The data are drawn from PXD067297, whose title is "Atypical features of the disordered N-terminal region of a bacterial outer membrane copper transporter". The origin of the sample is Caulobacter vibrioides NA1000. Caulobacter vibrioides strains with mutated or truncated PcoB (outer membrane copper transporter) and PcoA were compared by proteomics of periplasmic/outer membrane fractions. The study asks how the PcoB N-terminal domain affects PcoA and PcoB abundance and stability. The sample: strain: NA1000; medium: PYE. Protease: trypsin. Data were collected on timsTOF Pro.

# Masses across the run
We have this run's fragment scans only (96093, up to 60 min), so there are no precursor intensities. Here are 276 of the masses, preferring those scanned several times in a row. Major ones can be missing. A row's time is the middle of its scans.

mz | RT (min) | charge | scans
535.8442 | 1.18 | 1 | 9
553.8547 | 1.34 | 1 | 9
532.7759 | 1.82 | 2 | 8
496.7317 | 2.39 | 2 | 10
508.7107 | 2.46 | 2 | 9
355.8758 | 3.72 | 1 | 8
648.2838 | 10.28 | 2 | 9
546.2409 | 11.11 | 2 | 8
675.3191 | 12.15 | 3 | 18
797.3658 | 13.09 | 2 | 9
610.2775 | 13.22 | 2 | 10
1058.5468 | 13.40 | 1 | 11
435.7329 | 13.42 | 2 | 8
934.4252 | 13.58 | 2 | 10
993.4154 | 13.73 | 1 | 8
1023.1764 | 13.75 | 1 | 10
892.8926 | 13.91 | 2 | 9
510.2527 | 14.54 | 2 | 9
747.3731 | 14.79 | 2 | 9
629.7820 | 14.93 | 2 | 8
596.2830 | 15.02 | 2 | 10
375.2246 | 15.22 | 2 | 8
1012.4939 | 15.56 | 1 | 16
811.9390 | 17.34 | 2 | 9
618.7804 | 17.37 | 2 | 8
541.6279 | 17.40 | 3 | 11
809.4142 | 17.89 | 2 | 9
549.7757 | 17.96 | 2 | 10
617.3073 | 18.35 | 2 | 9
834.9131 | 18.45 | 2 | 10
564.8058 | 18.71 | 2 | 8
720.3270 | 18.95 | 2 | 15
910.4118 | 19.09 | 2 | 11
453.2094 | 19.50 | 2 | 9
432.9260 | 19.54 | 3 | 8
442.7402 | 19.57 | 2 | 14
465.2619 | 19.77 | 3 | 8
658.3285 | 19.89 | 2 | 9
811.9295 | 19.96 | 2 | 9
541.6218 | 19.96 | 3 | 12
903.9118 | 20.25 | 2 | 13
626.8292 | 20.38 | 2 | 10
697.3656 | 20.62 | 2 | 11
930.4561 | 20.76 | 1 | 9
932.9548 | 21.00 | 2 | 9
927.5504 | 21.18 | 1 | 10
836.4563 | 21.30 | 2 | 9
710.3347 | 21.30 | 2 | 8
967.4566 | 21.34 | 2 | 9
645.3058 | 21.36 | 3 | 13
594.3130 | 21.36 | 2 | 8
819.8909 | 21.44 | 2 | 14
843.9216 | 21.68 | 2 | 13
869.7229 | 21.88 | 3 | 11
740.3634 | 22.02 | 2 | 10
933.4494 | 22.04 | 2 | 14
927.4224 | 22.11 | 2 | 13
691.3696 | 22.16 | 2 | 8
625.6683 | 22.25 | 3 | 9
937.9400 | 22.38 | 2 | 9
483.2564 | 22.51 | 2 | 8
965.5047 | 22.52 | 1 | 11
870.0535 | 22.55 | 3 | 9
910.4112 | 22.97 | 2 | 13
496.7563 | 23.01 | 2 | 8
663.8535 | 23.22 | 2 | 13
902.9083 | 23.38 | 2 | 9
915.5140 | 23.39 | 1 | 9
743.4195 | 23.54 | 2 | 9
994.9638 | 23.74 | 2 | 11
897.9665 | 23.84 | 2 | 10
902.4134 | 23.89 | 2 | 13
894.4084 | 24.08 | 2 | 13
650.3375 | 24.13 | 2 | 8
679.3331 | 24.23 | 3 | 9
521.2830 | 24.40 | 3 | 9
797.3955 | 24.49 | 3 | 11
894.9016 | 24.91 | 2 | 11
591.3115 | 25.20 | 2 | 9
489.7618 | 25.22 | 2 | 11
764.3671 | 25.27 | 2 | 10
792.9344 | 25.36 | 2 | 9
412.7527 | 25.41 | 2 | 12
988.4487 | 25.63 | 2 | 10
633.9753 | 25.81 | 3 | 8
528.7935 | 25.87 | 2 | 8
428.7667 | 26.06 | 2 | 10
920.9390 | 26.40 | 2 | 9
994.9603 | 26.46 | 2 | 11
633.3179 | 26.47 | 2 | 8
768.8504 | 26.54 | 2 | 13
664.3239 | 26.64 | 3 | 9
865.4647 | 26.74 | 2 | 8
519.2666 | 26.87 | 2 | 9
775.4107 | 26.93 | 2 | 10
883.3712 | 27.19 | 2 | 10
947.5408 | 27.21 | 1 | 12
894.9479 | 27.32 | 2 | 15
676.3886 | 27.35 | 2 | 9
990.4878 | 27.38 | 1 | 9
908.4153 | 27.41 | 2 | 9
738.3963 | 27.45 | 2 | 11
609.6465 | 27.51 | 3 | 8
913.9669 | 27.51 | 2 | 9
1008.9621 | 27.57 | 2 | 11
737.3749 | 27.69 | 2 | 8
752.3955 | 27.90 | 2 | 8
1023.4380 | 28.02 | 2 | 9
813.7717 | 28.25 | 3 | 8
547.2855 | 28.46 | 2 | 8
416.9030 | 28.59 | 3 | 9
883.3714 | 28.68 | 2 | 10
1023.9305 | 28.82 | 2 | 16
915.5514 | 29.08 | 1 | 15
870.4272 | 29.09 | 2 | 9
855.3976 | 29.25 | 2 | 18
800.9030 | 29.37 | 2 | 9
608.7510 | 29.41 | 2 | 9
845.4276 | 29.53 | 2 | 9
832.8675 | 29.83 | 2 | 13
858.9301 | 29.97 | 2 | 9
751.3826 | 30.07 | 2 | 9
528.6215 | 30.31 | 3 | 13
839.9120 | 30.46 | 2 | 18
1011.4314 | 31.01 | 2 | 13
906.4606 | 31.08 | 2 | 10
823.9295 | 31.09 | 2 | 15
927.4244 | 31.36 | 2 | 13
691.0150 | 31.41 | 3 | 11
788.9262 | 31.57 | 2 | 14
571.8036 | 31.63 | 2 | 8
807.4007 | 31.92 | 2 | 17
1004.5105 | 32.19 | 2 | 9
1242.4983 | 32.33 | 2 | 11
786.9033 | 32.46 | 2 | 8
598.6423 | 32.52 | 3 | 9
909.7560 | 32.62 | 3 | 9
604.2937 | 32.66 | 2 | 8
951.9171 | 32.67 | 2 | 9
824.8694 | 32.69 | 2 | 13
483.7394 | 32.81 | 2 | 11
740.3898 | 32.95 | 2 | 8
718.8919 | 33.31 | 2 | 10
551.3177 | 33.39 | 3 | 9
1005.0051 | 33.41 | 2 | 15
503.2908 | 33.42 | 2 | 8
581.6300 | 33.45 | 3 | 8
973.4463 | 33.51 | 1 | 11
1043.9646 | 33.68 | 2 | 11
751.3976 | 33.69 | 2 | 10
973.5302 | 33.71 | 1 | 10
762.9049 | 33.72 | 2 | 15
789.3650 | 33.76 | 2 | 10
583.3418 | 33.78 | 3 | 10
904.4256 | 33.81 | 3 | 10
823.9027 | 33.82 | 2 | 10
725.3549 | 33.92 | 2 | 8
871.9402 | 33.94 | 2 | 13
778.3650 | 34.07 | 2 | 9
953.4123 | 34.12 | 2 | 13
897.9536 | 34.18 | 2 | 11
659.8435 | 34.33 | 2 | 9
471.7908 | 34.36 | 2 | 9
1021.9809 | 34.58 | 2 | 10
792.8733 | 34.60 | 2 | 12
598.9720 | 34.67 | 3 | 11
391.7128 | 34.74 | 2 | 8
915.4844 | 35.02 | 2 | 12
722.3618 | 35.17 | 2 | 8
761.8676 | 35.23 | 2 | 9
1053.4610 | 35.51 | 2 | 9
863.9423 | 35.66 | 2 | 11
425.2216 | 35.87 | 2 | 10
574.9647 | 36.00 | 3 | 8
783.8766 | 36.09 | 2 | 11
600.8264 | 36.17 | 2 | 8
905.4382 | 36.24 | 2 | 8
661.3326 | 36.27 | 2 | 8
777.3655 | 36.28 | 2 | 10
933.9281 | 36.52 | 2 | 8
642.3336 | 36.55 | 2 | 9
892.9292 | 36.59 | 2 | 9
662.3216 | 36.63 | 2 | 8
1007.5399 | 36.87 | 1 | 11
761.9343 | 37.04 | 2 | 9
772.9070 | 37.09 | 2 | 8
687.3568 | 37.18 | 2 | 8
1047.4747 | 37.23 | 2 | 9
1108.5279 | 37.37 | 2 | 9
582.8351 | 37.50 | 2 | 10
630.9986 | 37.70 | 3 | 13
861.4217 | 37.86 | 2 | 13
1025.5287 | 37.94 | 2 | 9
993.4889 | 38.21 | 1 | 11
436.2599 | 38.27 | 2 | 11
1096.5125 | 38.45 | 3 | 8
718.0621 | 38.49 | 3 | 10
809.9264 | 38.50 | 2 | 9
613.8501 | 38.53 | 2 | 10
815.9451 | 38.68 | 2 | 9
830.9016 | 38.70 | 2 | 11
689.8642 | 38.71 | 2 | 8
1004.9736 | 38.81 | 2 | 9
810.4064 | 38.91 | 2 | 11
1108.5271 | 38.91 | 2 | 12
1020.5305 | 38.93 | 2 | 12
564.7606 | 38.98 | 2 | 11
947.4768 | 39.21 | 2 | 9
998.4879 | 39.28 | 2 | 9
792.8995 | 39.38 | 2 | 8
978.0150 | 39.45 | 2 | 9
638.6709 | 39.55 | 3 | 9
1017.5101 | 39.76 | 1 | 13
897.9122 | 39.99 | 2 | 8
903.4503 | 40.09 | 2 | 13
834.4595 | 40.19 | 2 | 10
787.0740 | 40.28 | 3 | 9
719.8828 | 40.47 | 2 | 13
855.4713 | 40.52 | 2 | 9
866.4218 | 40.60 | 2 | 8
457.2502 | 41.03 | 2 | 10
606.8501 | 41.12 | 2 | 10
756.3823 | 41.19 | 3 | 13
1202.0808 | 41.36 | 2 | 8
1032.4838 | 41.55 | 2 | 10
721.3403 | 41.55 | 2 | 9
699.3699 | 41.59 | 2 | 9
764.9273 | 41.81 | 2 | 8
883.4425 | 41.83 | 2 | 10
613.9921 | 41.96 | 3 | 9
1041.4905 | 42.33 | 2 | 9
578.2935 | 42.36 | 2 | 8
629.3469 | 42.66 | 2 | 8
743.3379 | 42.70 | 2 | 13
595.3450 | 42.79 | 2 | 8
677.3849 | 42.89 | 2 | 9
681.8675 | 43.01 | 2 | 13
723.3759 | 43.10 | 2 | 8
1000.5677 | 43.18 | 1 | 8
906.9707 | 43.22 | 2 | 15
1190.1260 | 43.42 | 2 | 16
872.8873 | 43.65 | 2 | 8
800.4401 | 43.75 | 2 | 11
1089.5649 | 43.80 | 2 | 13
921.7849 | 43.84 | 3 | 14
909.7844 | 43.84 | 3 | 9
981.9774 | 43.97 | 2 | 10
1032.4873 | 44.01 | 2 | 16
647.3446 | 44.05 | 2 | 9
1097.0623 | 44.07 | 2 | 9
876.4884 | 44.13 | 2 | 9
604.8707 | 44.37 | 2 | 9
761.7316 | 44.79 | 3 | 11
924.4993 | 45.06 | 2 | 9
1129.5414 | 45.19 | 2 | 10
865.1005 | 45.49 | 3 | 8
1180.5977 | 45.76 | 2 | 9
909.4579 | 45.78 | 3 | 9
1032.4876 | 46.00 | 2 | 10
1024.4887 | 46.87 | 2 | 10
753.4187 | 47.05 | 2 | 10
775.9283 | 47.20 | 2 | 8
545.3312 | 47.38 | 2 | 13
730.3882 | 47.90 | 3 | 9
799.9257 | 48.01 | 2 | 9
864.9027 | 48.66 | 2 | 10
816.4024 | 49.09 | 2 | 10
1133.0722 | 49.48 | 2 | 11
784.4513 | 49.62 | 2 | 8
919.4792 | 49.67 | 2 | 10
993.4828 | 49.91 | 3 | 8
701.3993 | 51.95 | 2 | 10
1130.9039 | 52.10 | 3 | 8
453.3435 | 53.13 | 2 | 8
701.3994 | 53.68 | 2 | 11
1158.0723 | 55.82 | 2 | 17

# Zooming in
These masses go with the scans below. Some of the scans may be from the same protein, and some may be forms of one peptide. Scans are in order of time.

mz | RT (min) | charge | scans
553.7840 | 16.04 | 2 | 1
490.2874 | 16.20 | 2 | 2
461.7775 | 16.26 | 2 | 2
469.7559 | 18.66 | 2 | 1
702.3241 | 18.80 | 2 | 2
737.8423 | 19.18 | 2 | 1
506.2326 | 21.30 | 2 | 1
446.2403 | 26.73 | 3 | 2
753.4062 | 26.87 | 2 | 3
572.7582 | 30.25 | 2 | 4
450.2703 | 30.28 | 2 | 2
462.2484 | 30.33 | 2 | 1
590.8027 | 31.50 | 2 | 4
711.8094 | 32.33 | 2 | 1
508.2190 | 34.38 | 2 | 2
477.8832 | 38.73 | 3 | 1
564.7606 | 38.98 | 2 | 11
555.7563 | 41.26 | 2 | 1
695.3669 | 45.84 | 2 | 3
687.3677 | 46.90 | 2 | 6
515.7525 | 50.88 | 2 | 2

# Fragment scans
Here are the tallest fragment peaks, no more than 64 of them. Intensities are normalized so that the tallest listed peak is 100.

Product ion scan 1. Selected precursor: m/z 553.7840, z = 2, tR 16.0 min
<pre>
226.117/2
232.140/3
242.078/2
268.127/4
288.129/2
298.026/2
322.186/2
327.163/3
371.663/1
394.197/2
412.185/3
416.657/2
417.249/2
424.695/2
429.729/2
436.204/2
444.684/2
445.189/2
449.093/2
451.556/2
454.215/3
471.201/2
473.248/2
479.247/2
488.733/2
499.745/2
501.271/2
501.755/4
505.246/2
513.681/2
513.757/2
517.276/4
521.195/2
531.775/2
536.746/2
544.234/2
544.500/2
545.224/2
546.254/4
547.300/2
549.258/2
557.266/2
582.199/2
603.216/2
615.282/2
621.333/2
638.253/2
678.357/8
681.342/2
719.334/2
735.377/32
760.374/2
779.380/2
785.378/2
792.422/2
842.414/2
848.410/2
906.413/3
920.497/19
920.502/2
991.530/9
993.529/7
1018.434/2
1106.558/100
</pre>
Match: DAK[Carbamidomethyl]GGAVEFR
Certainty: very likely, 90%
Also possible: nothing close
Protein: Large ribosomal subunit protein uL1 (rplA, B8H0P3)
Interpreted peaks: 322.186: y2, 621.333: y5, 678.357: y6, 735.377: y7, 920.497: y8, 991.530: y9, 557.266: b6, 785.378: b8, 412.185: b4-NH3, 1106.558: prec

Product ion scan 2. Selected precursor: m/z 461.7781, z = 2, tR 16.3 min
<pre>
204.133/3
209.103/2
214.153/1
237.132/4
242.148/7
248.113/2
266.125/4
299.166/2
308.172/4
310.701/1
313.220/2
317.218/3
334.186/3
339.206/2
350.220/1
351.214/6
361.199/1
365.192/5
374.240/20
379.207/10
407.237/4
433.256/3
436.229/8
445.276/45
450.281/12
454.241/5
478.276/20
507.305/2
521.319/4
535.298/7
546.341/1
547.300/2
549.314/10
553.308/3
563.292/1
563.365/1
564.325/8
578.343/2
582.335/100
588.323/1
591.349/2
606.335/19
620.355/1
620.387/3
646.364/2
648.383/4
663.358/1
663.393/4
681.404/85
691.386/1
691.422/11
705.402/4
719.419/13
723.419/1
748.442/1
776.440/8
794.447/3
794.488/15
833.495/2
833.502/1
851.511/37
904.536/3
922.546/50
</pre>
Match: AGIVHAGIGK
Certainty: near certain, 99%
Also possible: nothing close
Protein: Large ribosomal subunit protein uL1 (rplA, B8H0P3)
Interpreted peaks: 204.133: y2, 317.218: y3, 374.240: y4, 445.276: y5, 582.335: y6, 681.404: y7, 794.488: y8, 851.511: y9, 242.148: b3, 478.276: b5, 549.314: b6, 606.335: b7, 719.419: b8, 776.440: b9, 588.323: b7-H2O, 214.153: a3, 450.281: a5, 521.319: a6, 578.343: a7, 691.422: a8, 748.442: a9, 922.546: prec, 209.103: internal HA, 237.132: internal VH, 266.125: internal HAG, 308.172: internal VHA, 350.220: internal IVH, 365.192: internal VHAG, 379.207: internal HAGI, 407.237: internal GIVH

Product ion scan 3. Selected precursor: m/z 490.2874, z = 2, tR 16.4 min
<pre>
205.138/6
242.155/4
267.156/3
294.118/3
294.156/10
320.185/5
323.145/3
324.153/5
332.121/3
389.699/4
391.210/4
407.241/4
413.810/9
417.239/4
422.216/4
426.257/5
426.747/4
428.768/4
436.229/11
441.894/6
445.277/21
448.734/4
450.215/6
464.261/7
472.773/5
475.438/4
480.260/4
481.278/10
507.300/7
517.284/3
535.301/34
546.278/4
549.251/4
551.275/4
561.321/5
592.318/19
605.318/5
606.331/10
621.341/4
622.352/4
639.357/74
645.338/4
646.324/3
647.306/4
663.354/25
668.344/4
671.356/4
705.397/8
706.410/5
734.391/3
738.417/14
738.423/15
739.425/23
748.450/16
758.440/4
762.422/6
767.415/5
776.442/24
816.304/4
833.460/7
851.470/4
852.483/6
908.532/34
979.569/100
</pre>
Compared with scan 2, this peptide measures about 57.02 Da heavier. Shared peaks include scan 2's y5. Shifted by that mass: that scan's b5 to 535.301, b6 to 606.331, b7 to 663.354, b8 to 776.442, b9 to 833.460.
Match: AGIVH[Carbamidomethyl]AGIGK
Certainty: very likely, 90%
Also possible: nothing close
Protein: Large ribosomal subunit protein uL1 (rplA, B8H0P3)
Interpreted peaks: 445.277: y5, 639.357: y6, 320.185: y6++, 738.423: y7, 426.257: y8++, 908.532: y9, 535.301: b5, 606.331: b6, 663.354: b7, 776.442: b8, 833.460: b9, 417.239: b9++, 517.284: b5-H2O, 645.338: b7-H2O, 758.440: b8-H2O, 507.300: a5, 748.450: a8, 481.278: prec-H2O++, 979.569: prec, 294.156: internal VH[Carbamidomethyl], 323.145: internal H[Carbamidomethyl]AG, 407.241: internal IVH[Carbamidomethyl], 422.216: internal VH[Carbamidomethyl]AG, 436.229: internal H[Carbamidomethyl]AGI, 464.261: internal GIVH[Carbamidomethyl]

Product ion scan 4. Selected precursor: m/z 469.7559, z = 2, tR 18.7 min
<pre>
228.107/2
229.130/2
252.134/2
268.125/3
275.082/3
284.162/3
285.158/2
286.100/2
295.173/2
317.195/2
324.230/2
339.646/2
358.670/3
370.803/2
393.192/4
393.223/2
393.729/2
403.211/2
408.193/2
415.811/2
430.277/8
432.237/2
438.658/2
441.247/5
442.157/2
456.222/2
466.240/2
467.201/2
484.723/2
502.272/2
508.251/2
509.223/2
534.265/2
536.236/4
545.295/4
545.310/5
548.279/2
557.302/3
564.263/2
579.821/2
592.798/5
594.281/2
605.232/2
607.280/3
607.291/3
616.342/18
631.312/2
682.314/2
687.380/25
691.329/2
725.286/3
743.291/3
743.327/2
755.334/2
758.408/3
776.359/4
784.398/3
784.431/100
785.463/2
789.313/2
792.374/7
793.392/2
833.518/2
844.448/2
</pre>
Match: GPPAADLAAR
Certainty: near certain, 99%
Also possible: nothing close
Protein: HAD family hydrolase (CCNA_02548, A0A0H3CA24)
Interpreted peaks: 317.195: y3, 430.277: y4, 545.310: y5, 616.342: y6, 687.380: y7, 784.431: y8, 441.247: y9++, 252.134: b3, 229.130: y2-NH3, 432.237: y9-H2O++

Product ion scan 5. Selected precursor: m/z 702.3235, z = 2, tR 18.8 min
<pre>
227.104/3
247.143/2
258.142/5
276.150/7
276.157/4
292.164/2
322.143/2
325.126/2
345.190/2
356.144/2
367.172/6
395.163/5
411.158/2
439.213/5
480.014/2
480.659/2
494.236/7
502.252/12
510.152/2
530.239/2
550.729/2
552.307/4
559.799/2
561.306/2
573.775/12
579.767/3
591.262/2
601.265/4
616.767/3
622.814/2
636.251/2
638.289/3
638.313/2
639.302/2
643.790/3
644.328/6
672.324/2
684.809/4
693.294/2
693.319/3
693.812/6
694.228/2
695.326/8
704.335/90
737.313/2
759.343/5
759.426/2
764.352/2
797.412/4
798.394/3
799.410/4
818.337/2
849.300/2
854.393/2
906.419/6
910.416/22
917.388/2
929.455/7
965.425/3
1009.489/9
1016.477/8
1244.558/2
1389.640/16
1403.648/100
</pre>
Match: GAEHVGADDLYEK
Certainty: near certain, 99%
Also possible: nothing close
Protein: Large ribosomal subunit protein uL1 (rplA, B8H0P3)
Interpreted peaks: 276.157: y2, 439.213: y3, 552.307: y4, 910.416: y8, 1009.489: y9, 573.775: y10++, 638.289: y11++, 395.163: b4, 494.236: b5, 737.313: b8, 965.425: b10, 258.142: y2-H2O, 764.352: y6-H2O, 367.172: a4, 693.319: prec-H2O++, 693.812: prec-NH3++, 1403.648: prec

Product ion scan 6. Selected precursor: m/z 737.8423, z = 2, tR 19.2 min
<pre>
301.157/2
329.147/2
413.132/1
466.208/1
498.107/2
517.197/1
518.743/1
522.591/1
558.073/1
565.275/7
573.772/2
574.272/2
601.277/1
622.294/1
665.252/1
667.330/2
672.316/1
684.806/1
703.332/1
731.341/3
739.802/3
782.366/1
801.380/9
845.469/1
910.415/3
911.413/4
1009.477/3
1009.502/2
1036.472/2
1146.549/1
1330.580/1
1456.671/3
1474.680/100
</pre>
Against scan 5, this peptide measures about 71.04 Da heavier. Recurring here: that scan's y8, y9 and y10++. Shifted by that mass: scan 5's b4 to 466.208 (b5 here), b5 to 565.275 (b6 here), b10 to 1036.472 (b11 here).
Match: AGAEHVGADDLYEK
Certainty: near certain, 99%
Also possible: nothing close
Protein: Large ribosomal subunit protein uL1 (rplA, B8H0P3)
Interpreted peaks: 667.330: y5, 782.366: y6, 910.415: y8, 1009.477: y9, 1146.549: y10, 573.772: y10++, 329.147: b4, 466.208: b5, 565.275: b6, 622.294: b7, 1036.472: b11, 518.743: b11++, 1474.680: prec, 574.272: y10++ iso1

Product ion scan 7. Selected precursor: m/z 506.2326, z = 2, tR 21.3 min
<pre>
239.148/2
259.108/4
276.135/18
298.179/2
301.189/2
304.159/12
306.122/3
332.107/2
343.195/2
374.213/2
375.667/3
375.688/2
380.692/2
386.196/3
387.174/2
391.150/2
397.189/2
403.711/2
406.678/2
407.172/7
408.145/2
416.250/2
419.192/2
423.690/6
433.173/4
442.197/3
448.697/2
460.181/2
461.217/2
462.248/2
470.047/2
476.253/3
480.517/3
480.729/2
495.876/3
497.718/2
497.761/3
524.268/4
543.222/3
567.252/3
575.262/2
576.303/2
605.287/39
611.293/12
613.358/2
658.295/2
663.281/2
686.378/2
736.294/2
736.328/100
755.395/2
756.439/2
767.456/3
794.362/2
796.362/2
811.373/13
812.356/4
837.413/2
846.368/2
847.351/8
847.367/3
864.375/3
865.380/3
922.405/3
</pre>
Match: FQMVSDER
Certainty: near certain, 99%
Also possible: nothing close
Protein: HAD family hydrolase (CCNA_02548, A0A0H3CA24)
Interpreted peaks: 304.159: y2, 419.192: y3, 605.287: y5, 736.328: y6, 864.375: y7, 276.135: b2, 407.172: b3, 846.368: y7-H2O, 847.367: y7-NH3, 423.690: y7-H2O++, 259.108: b2-NH3, 575.262: b5-H2O, 497.718: prec-NH3++, 332.107: internal SDE, 433.173: internal MVSD, 865.380: y7 iso1

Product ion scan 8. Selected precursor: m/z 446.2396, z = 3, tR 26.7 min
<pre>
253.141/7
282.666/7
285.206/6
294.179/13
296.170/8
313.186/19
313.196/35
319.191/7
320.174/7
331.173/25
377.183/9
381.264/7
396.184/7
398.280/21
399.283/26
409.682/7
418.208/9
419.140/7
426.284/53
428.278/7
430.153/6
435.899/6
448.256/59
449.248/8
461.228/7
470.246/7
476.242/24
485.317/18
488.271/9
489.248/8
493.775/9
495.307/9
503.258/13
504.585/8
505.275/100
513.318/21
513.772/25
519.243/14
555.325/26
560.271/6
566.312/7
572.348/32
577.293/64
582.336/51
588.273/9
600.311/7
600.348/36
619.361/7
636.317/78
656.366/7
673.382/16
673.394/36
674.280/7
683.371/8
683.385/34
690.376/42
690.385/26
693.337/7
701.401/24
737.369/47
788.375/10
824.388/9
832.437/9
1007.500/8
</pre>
Match: RVGLSSTMGPGFK
Certainty: near certain, 99%
Also possible: nothing close
Protein: Large ribosomal subunit protein uL1 (rplA, B8H0P3)
Interpreted peaks: 294.179: y2, 448.256: y4, 505.275: y5, 253.141: y5++, 636.317: y6, 737.369: y7, 824.388: y8, 313.196: b3, 426.284: b4, 513.318: b5, 600.348: b6, 701.401: b7, 832.437: b8, 1007.500: y10-NH3, 296.170: b3-NH3, 495.307: b5-H2O, 582.336: b6-H2O, 683.385: b7-H2O, 285.206: a3, 485.317: a5, 572.348: a6

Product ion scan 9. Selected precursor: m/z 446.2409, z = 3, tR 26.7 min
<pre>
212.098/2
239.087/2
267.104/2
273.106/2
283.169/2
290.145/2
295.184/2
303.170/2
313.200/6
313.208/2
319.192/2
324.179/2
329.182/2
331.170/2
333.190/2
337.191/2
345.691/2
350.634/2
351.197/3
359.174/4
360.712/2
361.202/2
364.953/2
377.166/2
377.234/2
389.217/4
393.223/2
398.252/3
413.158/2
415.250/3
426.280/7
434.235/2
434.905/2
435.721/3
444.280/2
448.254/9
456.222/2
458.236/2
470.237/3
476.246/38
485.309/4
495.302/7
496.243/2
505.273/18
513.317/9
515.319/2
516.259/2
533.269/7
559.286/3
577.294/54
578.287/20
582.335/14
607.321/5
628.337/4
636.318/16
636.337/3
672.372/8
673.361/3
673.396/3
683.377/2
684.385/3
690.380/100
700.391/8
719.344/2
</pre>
Same precursor as scan 8 and at about the same time. Shared peaks include that scan's b3, b4, b5, y4, y5 and y6.
Match: RVGLSSTMGPGFK
Certainty: near certain, 99%
Also possible: nothing close
Protein: Large ribosomal subunit protein uL1 (rplA, B8H0P3)
Interpreted peaks: 351.197: y3, 448.254: y4, 505.273: y5, 636.318: y6, 456.222: y9++, 313.200: b3, 426.280: b4, 513.317: b5, 333.190: y3-H2O, 719.344: y7-H2O, 295.184: b3-H2O, 495.302: b5-H2O, 582.335: b6-H2O, 683.377: b7-H2O, 359.174: internal GPGF
Another precursor seems to contribute: SLLTSVDR (2+), giving 290.145: y2, 389.217: y3, 476.246: y4, 577.294: y5, 690.380: y6

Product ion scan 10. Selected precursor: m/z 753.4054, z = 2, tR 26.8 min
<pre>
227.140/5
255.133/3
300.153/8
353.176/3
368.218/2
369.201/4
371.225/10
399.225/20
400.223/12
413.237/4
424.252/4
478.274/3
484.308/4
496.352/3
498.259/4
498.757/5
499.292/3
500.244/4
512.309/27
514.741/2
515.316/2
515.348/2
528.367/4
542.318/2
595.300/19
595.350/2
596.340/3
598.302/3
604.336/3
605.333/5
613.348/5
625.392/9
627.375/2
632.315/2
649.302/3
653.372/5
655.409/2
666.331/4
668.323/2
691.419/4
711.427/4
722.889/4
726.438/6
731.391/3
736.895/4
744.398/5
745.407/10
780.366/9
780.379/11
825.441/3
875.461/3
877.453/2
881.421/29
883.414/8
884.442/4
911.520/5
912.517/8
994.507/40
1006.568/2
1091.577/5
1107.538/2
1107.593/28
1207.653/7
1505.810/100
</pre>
Match: AEVVILTNAPEHGR
Certainty: near certain, 99%
Also possible: nothing close
Protein: HAD family hydrolase (CCNA_02548, A0A0H3CA24)
Interpreted peaks: 369.201: y3, 595.300: y5, 666.331: y6, 780.379: y7, 881.421: y8, 994.507: y9, 1107.593: y10, 653.372: y12++, 300.153: b3, 399.225: b4, 512.309: b5, 625.392: b6, 726.438: b7, 911.520: b9, 649.302: y6-NH3, 744.398: prec-H2O++, 1505.810: prec, 400.223: internal LTNA

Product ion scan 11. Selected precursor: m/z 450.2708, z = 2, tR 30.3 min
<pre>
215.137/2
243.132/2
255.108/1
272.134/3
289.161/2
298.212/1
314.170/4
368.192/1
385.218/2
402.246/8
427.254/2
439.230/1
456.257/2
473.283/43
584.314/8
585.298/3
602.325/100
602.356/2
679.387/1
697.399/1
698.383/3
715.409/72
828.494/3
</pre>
Match: ALIEALNR
Certainty: near certain, 99%
Also possible: nothing close
Protein: Large ribosomal subunit protein uL1 (rplA, B8H0P3)
Interpreted peaks: 289.161: y2, 402.246: y3, 473.283: y4, 602.325: y5, 715.409: y6, 828.494: y7, 298.212: b3, 427.254: b4, 272.134: y2-NH3, 385.218: y3-NH3, 456.257: y4-NH3, 584.314: y5-H2O, 585.298: y5-NH3, 697.399: y6-H2O, 698.383: y6-NH3, 215.137: internal IE-CO, 243.132: internal IE, 314.170: internal IEA

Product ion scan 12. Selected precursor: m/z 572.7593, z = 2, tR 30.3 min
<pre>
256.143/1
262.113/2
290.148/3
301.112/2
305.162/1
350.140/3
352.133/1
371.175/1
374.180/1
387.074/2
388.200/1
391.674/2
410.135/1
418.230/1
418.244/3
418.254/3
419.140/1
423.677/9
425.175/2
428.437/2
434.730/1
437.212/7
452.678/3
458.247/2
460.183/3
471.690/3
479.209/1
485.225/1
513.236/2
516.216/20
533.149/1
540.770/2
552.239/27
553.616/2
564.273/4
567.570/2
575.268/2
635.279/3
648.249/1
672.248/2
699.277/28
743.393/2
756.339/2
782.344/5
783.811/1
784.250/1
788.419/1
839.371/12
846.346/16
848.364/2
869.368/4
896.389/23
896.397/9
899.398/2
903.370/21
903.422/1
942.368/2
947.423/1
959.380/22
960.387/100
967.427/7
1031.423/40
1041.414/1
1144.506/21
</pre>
Match: IAGGFM[Oxidation]DFDR
Certainty: near certain, 99%
Also possible: nothing close
Protein: Large ribosomal subunit protein uL1 (rplA, B8H0P3)
Interpreted peaks: 290.148: y2, 437.212: y3, 552.239: y4, 699.277: y5, 350.140: y5++, 846.346: y6, 423.677: y6++, 903.370: y7, 960.387: y8, 1031.423: y9, 516.216: y9++, 635.279: y5-CH4SO, 782.344: y6-CH4SO, 391.674: y6-CH4SO++, 839.371: y7-CH4SO, 896.389: y8-CH4SO, 942.368: y8-H2O, 471.690: y8-H2O++, 967.427: y9-CH4SO, 575.268: b6-H2O, 1144.506: prec, 352.133: internal GFM[Oxidation], 410.135: internal FM[Oxidation]D

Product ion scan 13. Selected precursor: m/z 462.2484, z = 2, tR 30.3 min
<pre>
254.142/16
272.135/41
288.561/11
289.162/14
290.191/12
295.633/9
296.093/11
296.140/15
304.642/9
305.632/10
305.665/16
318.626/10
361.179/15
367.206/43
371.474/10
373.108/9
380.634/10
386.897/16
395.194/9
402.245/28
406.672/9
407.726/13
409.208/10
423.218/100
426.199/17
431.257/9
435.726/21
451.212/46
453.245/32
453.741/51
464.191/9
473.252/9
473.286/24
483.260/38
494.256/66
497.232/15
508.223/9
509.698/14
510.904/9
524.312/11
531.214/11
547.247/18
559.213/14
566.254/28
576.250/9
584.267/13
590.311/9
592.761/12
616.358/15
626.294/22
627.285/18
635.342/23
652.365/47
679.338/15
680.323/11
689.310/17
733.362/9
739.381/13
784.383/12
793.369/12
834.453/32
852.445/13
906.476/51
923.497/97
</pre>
Relative to scan 11, this peptide measures about 23.96 Da heavier. Recurring here: that scan's y2, y3 and y4. Moved by the same mass: scan 11's b4 to 451.212, y5 to 626.294, y6 to 739.381, y7 to 852.445.
Match: ALIEALNR and an aluminium ion in place of three protons (+23.958 Da), position not fixed by the fragments
Certainty: very likely, 90%
Also possible: nothing close
Protein: Large ribosomal subunit protein uL1 (rplA, B8H0P3)
Interpreted peaks: 289.162: y2, 402.245: y3, 473.286: y4, 626.294: y5, 739.381: y6, 852.445: y7, 451.212: b4, 635.342: b6, 272.135: y2-NH3, 304.642: y5-H2O++, 361.179: y6-H2O++, 834.453: y7-H2O, 423.218: a4, 453.245: prec-H2O++, 453.741: prec-NH3++, 923.497: prec

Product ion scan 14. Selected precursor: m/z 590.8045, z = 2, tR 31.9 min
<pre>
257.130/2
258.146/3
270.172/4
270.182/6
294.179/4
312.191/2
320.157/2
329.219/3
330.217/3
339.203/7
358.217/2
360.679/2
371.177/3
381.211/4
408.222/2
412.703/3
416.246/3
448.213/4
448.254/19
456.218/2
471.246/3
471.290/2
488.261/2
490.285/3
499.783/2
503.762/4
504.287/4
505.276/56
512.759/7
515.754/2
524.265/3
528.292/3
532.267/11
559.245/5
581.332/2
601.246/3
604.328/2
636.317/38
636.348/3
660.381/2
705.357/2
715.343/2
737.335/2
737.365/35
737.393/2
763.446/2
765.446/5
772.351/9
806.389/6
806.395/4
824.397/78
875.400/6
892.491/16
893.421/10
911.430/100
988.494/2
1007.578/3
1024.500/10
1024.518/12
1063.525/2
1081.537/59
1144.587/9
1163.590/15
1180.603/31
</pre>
Relative to scan 8, this peptide measures about 156.10 Da lighter. Recurring here: that scan's y2, y4, y5, y6, y7 and y8. Shifted by that mass: that scan's b4 to 270.182 (b3 here).
Match: VGLSSTMGPGFK
Certainty: near certain, 99%
Also possible: nothing close
Protein: Large ribosomal subunit protein uL1 (rplA, B8H0P3)
Interpreted peaks: 294.179: y2, 448.254: y4, 505.276: y5, 636.317: y6, 737.365: y7, 824.397: y8, 412.703: y8++, 911.430: y9, 456.218: y9++, 1024.518: y10, 512.759: y10++, 1081.537: y11, 270.182: b3, 360.679: y7-NH3++, 806.389: y8-H2O, 893.421: y9-H2O, 503.762: y10-H2O++, 1063.525: y11-H2O, 532.267: y11-H2O++, 339.203: b4-H2O, 715.343: b8-H2O, 1180.603: prec, 258.146: internal GLS

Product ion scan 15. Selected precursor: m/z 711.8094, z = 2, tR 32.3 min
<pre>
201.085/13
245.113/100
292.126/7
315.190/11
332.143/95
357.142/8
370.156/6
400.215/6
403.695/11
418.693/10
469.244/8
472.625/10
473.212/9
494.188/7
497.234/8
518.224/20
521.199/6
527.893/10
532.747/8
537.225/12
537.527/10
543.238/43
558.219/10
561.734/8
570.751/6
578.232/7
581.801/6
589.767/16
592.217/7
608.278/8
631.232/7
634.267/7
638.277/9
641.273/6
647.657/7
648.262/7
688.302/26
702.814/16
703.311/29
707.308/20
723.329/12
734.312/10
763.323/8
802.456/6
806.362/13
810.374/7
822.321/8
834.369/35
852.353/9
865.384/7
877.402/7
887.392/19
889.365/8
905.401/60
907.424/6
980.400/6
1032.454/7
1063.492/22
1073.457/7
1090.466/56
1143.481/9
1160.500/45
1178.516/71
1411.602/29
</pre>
Match: not identified

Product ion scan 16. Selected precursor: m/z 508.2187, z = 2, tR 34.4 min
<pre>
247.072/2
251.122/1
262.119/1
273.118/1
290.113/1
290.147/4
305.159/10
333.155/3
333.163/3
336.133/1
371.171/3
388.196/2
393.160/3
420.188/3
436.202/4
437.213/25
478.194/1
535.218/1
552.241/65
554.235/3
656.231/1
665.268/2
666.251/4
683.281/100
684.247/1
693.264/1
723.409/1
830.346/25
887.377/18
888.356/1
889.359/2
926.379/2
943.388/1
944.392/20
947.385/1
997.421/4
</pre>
Relative to scan 12, this peptide measures about 129.08 Da lighter. Shared peaks include scan 12's y2, y3 and y4.
Match: AGGFMDFDR
Certainty: near certain, 99%
Also possible: nothing close
Protein: Large ribosomal subunit protein uL1 (rplA, B8H0P3)
Interpreted peaks: 290.147: y2, 437.213: y3, 552.241: y4, 683.281: y5, 830.346: y6, 887.377: y7, 944.392: y8, 333.155: b4, 273.118: y2-NH3, 420.188: y3-NH3, 535.218: y4-NH3, 665.268: y5-H2O, 666.251: y5-NH3, 926.379: y8-H2O, 305.159: a4, 247.072: internal MD, 262.119: internal GGF, 393.160: internal GGFM

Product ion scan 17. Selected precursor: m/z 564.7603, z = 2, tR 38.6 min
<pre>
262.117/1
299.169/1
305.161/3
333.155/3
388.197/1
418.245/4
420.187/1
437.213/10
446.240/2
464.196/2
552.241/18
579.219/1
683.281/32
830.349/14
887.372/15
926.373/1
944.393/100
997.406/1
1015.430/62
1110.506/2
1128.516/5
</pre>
Against scan 12, the neutral mass is about 16.00 Da lighter. The peaks in common include that scan's y3 and y4. Shifted by that mass: scan 12's y5 to 683.281, y6 to 830.349, y7 to 887.372, y8 to 944.393, y9 to 1015.430.
Match: IAGGFMDFDR
Certainty: near certain, 98%
Also possible: nothing close
Protein: Large ribosomal subunit protein uL1 (rplA, B8H0P3)
Interpreted peaks: 437.213: y3, 552.241: y4, 683.281: y5, 830.349: y6, 887.372: y7, 944.393: y8, 1015.430: y9, 299.169: b4, 446.240: b5, 420.187: y3-NH3, 418.245: a5, 1128.516: prec, 262.117: internal GGF, 333.155: internal AGGF

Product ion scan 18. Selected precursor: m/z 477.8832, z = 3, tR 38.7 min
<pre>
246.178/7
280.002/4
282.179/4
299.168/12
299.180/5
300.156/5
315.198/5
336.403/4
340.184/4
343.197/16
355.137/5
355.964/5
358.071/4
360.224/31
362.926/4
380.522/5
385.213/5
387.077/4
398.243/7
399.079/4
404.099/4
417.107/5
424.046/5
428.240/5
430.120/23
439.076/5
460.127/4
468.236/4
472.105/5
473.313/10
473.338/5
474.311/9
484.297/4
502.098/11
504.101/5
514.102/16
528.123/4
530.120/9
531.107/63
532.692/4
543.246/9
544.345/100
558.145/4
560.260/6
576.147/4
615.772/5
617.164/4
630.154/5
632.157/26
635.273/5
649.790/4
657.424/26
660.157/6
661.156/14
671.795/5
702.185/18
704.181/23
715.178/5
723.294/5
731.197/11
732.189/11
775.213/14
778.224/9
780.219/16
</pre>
Match: ASFTDEALAINVK plus an iron(III) ion in place of three protons (+52.911 Da), site not determined
Certainty: very likely, 90%
Also possible: nothing close
Protein: Large ribosomal subunit protein uL1 (rplA, B8H0P3)
Interpreted peaks: 246.178: y2, 360.224: y3, 473.313: y4, 544.345: y5, 657.424: y6, 704.181: b6, 775.213: b7, 343.197: y3-NH3, 671.795: y12-H2O++, 398.243: internal AINV

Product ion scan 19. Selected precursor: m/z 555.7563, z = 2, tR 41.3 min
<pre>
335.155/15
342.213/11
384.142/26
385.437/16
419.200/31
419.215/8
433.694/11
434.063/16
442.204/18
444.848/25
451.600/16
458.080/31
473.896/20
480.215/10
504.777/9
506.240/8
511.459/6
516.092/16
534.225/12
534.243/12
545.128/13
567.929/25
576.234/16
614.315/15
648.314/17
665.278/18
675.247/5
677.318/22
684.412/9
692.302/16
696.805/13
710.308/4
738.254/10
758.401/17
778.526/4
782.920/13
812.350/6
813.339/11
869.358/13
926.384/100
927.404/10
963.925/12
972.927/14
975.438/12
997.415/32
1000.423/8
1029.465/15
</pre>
Against scan 17, this peptide measures about 18.01 Da lighter. Shifted by that mass: that scan's y3 to 419.200, y4 to 534.225, y5 to 665.278, y6 to 812.350, y7 to 869.358.
Match: IAGGFMDFD[Dehydrated]R
Certainty: likely, 80%
Also possible: nothing close
Protein: Large ribosomal subunit protein uL1 (rplA, B8H0P3), if the peptide is right
Interpreted peaks: 419.200: y3, 534.225: y4, 665.278: y5, 812.350: y6, 869.358: y7, 926.384: y8, 997.415: y9, 692.302: b7

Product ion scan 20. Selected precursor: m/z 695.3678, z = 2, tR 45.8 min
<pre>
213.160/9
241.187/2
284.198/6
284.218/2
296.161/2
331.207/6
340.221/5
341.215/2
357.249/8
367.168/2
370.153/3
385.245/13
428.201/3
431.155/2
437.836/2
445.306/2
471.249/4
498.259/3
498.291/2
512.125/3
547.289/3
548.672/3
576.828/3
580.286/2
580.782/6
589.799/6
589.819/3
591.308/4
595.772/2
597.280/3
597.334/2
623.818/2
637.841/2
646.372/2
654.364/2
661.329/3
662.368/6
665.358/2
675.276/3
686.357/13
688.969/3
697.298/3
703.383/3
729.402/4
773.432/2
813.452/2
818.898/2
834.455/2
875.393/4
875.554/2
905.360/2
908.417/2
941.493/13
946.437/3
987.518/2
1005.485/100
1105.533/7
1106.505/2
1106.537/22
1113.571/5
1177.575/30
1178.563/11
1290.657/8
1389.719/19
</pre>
Match: VIATPDMM[Oxidation]ALVGR
Certainty: likely, 65%
Also possible: VIATPDM[Oxidation]MALVGR (long shot, 35%)
The site of the modification is ambiguous.
Protein: Large ribosomal subunit protein uL1 (rplA, B8H0P3)
Interpreted peaks for the leading candidate: 331.207: y3, 662.368: y6, 908.417: y8, 1005.485: y9, 1106.537: y10, 1177.575: y11, 1290.657: y12, 213.160: b2, 284.198: b3, 385.245: b4, 597.334: b6, 875.393: b8, 946.437: b9, 941.493: y9-CH4SO, 1113.571: y11-CH4SO, 580.286: y11-H2O++, 580.782: y11-NH3++, 357.249: a4, 686.357: prec-H2O++, 1389.719: prec, 341.215: internal ALVG

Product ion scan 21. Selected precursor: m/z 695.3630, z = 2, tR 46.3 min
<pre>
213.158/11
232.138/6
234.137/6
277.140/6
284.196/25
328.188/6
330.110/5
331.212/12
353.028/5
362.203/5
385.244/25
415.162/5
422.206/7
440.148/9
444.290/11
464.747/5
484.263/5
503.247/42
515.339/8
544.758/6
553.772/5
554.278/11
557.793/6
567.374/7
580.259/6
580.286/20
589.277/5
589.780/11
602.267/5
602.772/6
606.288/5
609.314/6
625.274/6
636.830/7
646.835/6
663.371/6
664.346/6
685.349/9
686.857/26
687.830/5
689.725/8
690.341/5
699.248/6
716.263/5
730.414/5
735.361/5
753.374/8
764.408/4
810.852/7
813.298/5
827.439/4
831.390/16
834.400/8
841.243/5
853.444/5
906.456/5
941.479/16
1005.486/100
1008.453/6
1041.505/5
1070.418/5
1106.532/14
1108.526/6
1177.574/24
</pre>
Match: VIATPDM[Oxidation]MALVGR
Certainty: toss-up, 50%
Also possible: VIATPDMM[Oxidation]ALVGR (toss-up, 45%)
The site of the modification is ambiguous.
Protein: Large ribosomal subunit protein uL1 (rplA, B8H0P3)
Interpreted peaks for the leading candidate: 232.138: y2, 331.212: y3, 444.290: y4, 515.339: y5, 1005.486: y9, 503.247: y9++, 1106.532: y10, 553.772: y10++, 1177.574: y11, 213.158: b2, 284.196: b3, 385.244: b4, 544.758: y10-H2O++, 580.286: y11-H2O++, 636.830: y12-H2O++, 1041.505: b10-H2O, 663.371: prec-CH4SO++, 686.857: prec-NH3++

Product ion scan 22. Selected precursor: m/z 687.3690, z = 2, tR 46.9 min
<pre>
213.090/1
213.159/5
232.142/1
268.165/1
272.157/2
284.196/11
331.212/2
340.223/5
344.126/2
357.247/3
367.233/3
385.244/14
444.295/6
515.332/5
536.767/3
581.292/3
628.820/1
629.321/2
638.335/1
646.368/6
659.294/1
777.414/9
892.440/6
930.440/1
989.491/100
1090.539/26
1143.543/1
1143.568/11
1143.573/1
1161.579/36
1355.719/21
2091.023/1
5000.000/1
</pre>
Match: VIATPDMMALVGR
Certainty: near certain, 99%
Also possible: nothing close
Protein: Large ribosomal subunit protein uL1 (rplA, B8H0P3)
Interpreted peaks: 232.142: y2, 331.212: y3, 444.295: y4, 515.332: y5, 646.368: y6, 777.414: y7, 892.440: y8, 989.491: y9, 1090.539: y10, 1161.579: y11, 581.292: y11++, 213.159: b2, 284.196: b3, 385.244: b4, 930.440: b9, 536.767: y10-H2O++, 1143.568: y11-H2O, 628.820: y12-H2O++, 629.321: y12-NH3++, 367.233: b4-H2O, 357.247: a4, 344.126: internal PDM, 659.294: internal PDMMAL

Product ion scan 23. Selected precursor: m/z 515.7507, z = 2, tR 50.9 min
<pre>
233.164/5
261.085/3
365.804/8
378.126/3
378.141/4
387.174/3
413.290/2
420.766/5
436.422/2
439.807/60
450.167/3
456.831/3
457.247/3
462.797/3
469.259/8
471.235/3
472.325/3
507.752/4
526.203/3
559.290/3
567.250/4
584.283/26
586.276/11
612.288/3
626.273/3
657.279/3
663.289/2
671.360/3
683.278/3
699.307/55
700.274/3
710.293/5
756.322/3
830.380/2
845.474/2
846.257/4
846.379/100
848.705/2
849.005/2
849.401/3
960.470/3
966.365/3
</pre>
Match: ALFDDFFR
Certainty: near certain, 98%
Also possible: nothing close
Protein: HAD family hydrolase (CCNA_02548, A0A0H3CA24)
Interpreted peaks: 469.259: y3, 584.283: y4, 699.307: y5, 846.379: y6, 567.250: y4-NH3, 471.235: y7-H2O++

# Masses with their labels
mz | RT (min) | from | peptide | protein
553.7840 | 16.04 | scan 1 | DAK[Carbamidomethyl]GGAVEFR | rplA
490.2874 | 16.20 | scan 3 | AGIVH[Carbamidomethyl]AGIGK | rplA
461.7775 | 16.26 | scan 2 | AGIVHAGIGK | rplA
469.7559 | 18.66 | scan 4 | GPPAADLAAR | HAD family hydrolase (A0A0H3CA24)
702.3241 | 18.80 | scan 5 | GAEHVGADDLYEK | rplA
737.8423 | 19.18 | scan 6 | AGAEHVGADDLYEK | rplA
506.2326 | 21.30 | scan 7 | FQMVSDER | HAD family hydrolase (A0A0H3CA24)
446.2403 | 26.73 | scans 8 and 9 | RVGLSSTMGPGFK | rplA
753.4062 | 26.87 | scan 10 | AEVVILTNAPEHGR | HAD family hydrolase (A0A0H3CA24)
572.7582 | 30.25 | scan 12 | IAGGFM[Oxidation]DFDR | rplA
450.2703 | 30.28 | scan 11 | ALIEALNR | rplA
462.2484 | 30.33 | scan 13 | ALIEALNR and an aluminium ion in place of three protons (+23.958 Da), position not fixed by the fragments | rplA
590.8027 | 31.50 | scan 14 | VGLSSTMGPGFK | rplA
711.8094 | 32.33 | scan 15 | not assigned | -
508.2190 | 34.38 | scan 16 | AGGFMDFDR | rplA
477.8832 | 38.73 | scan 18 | ASFTDEALAINVK, carrying an iron(III) ion in place of three protons (+52.911 Da) at an undetermined site | rplA
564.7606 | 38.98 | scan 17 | IAGGFMDFDR | rplA
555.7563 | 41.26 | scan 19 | IAGGFMDFD[Dehydrated]R (uncertain) | rplA, if the peptide is right
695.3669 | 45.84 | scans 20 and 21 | VIATPDMM[Oxidation]ALVGR (site uncertain) | rplA
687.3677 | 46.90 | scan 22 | VIATPDMMALVGR | rplA
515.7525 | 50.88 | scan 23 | ALFDDFFR | HAD family hydrolase (A0A0H3CA24)

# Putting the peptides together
- Scans 1, 2, 3, 5, 6, 8, 9, 11, 12, 13, 14, 16, 17, 18, 20, 21 and 22: 11 peptides of Large ribosomal subunit protein uL1 (rplA, B8H0P3). These scans cover residues 88-124, 153-162, 166-196 and 209-221 of its 229 residues. Scan 19 may belong here too.
- Scans 4, 7, 10 and 23: 4 peptides of HAD family hydrolase (CCNA_02548, A0A0H3CA24). These scans cover residues 73-80, 103-116, 140-149 and 177-184 of its 215 residues.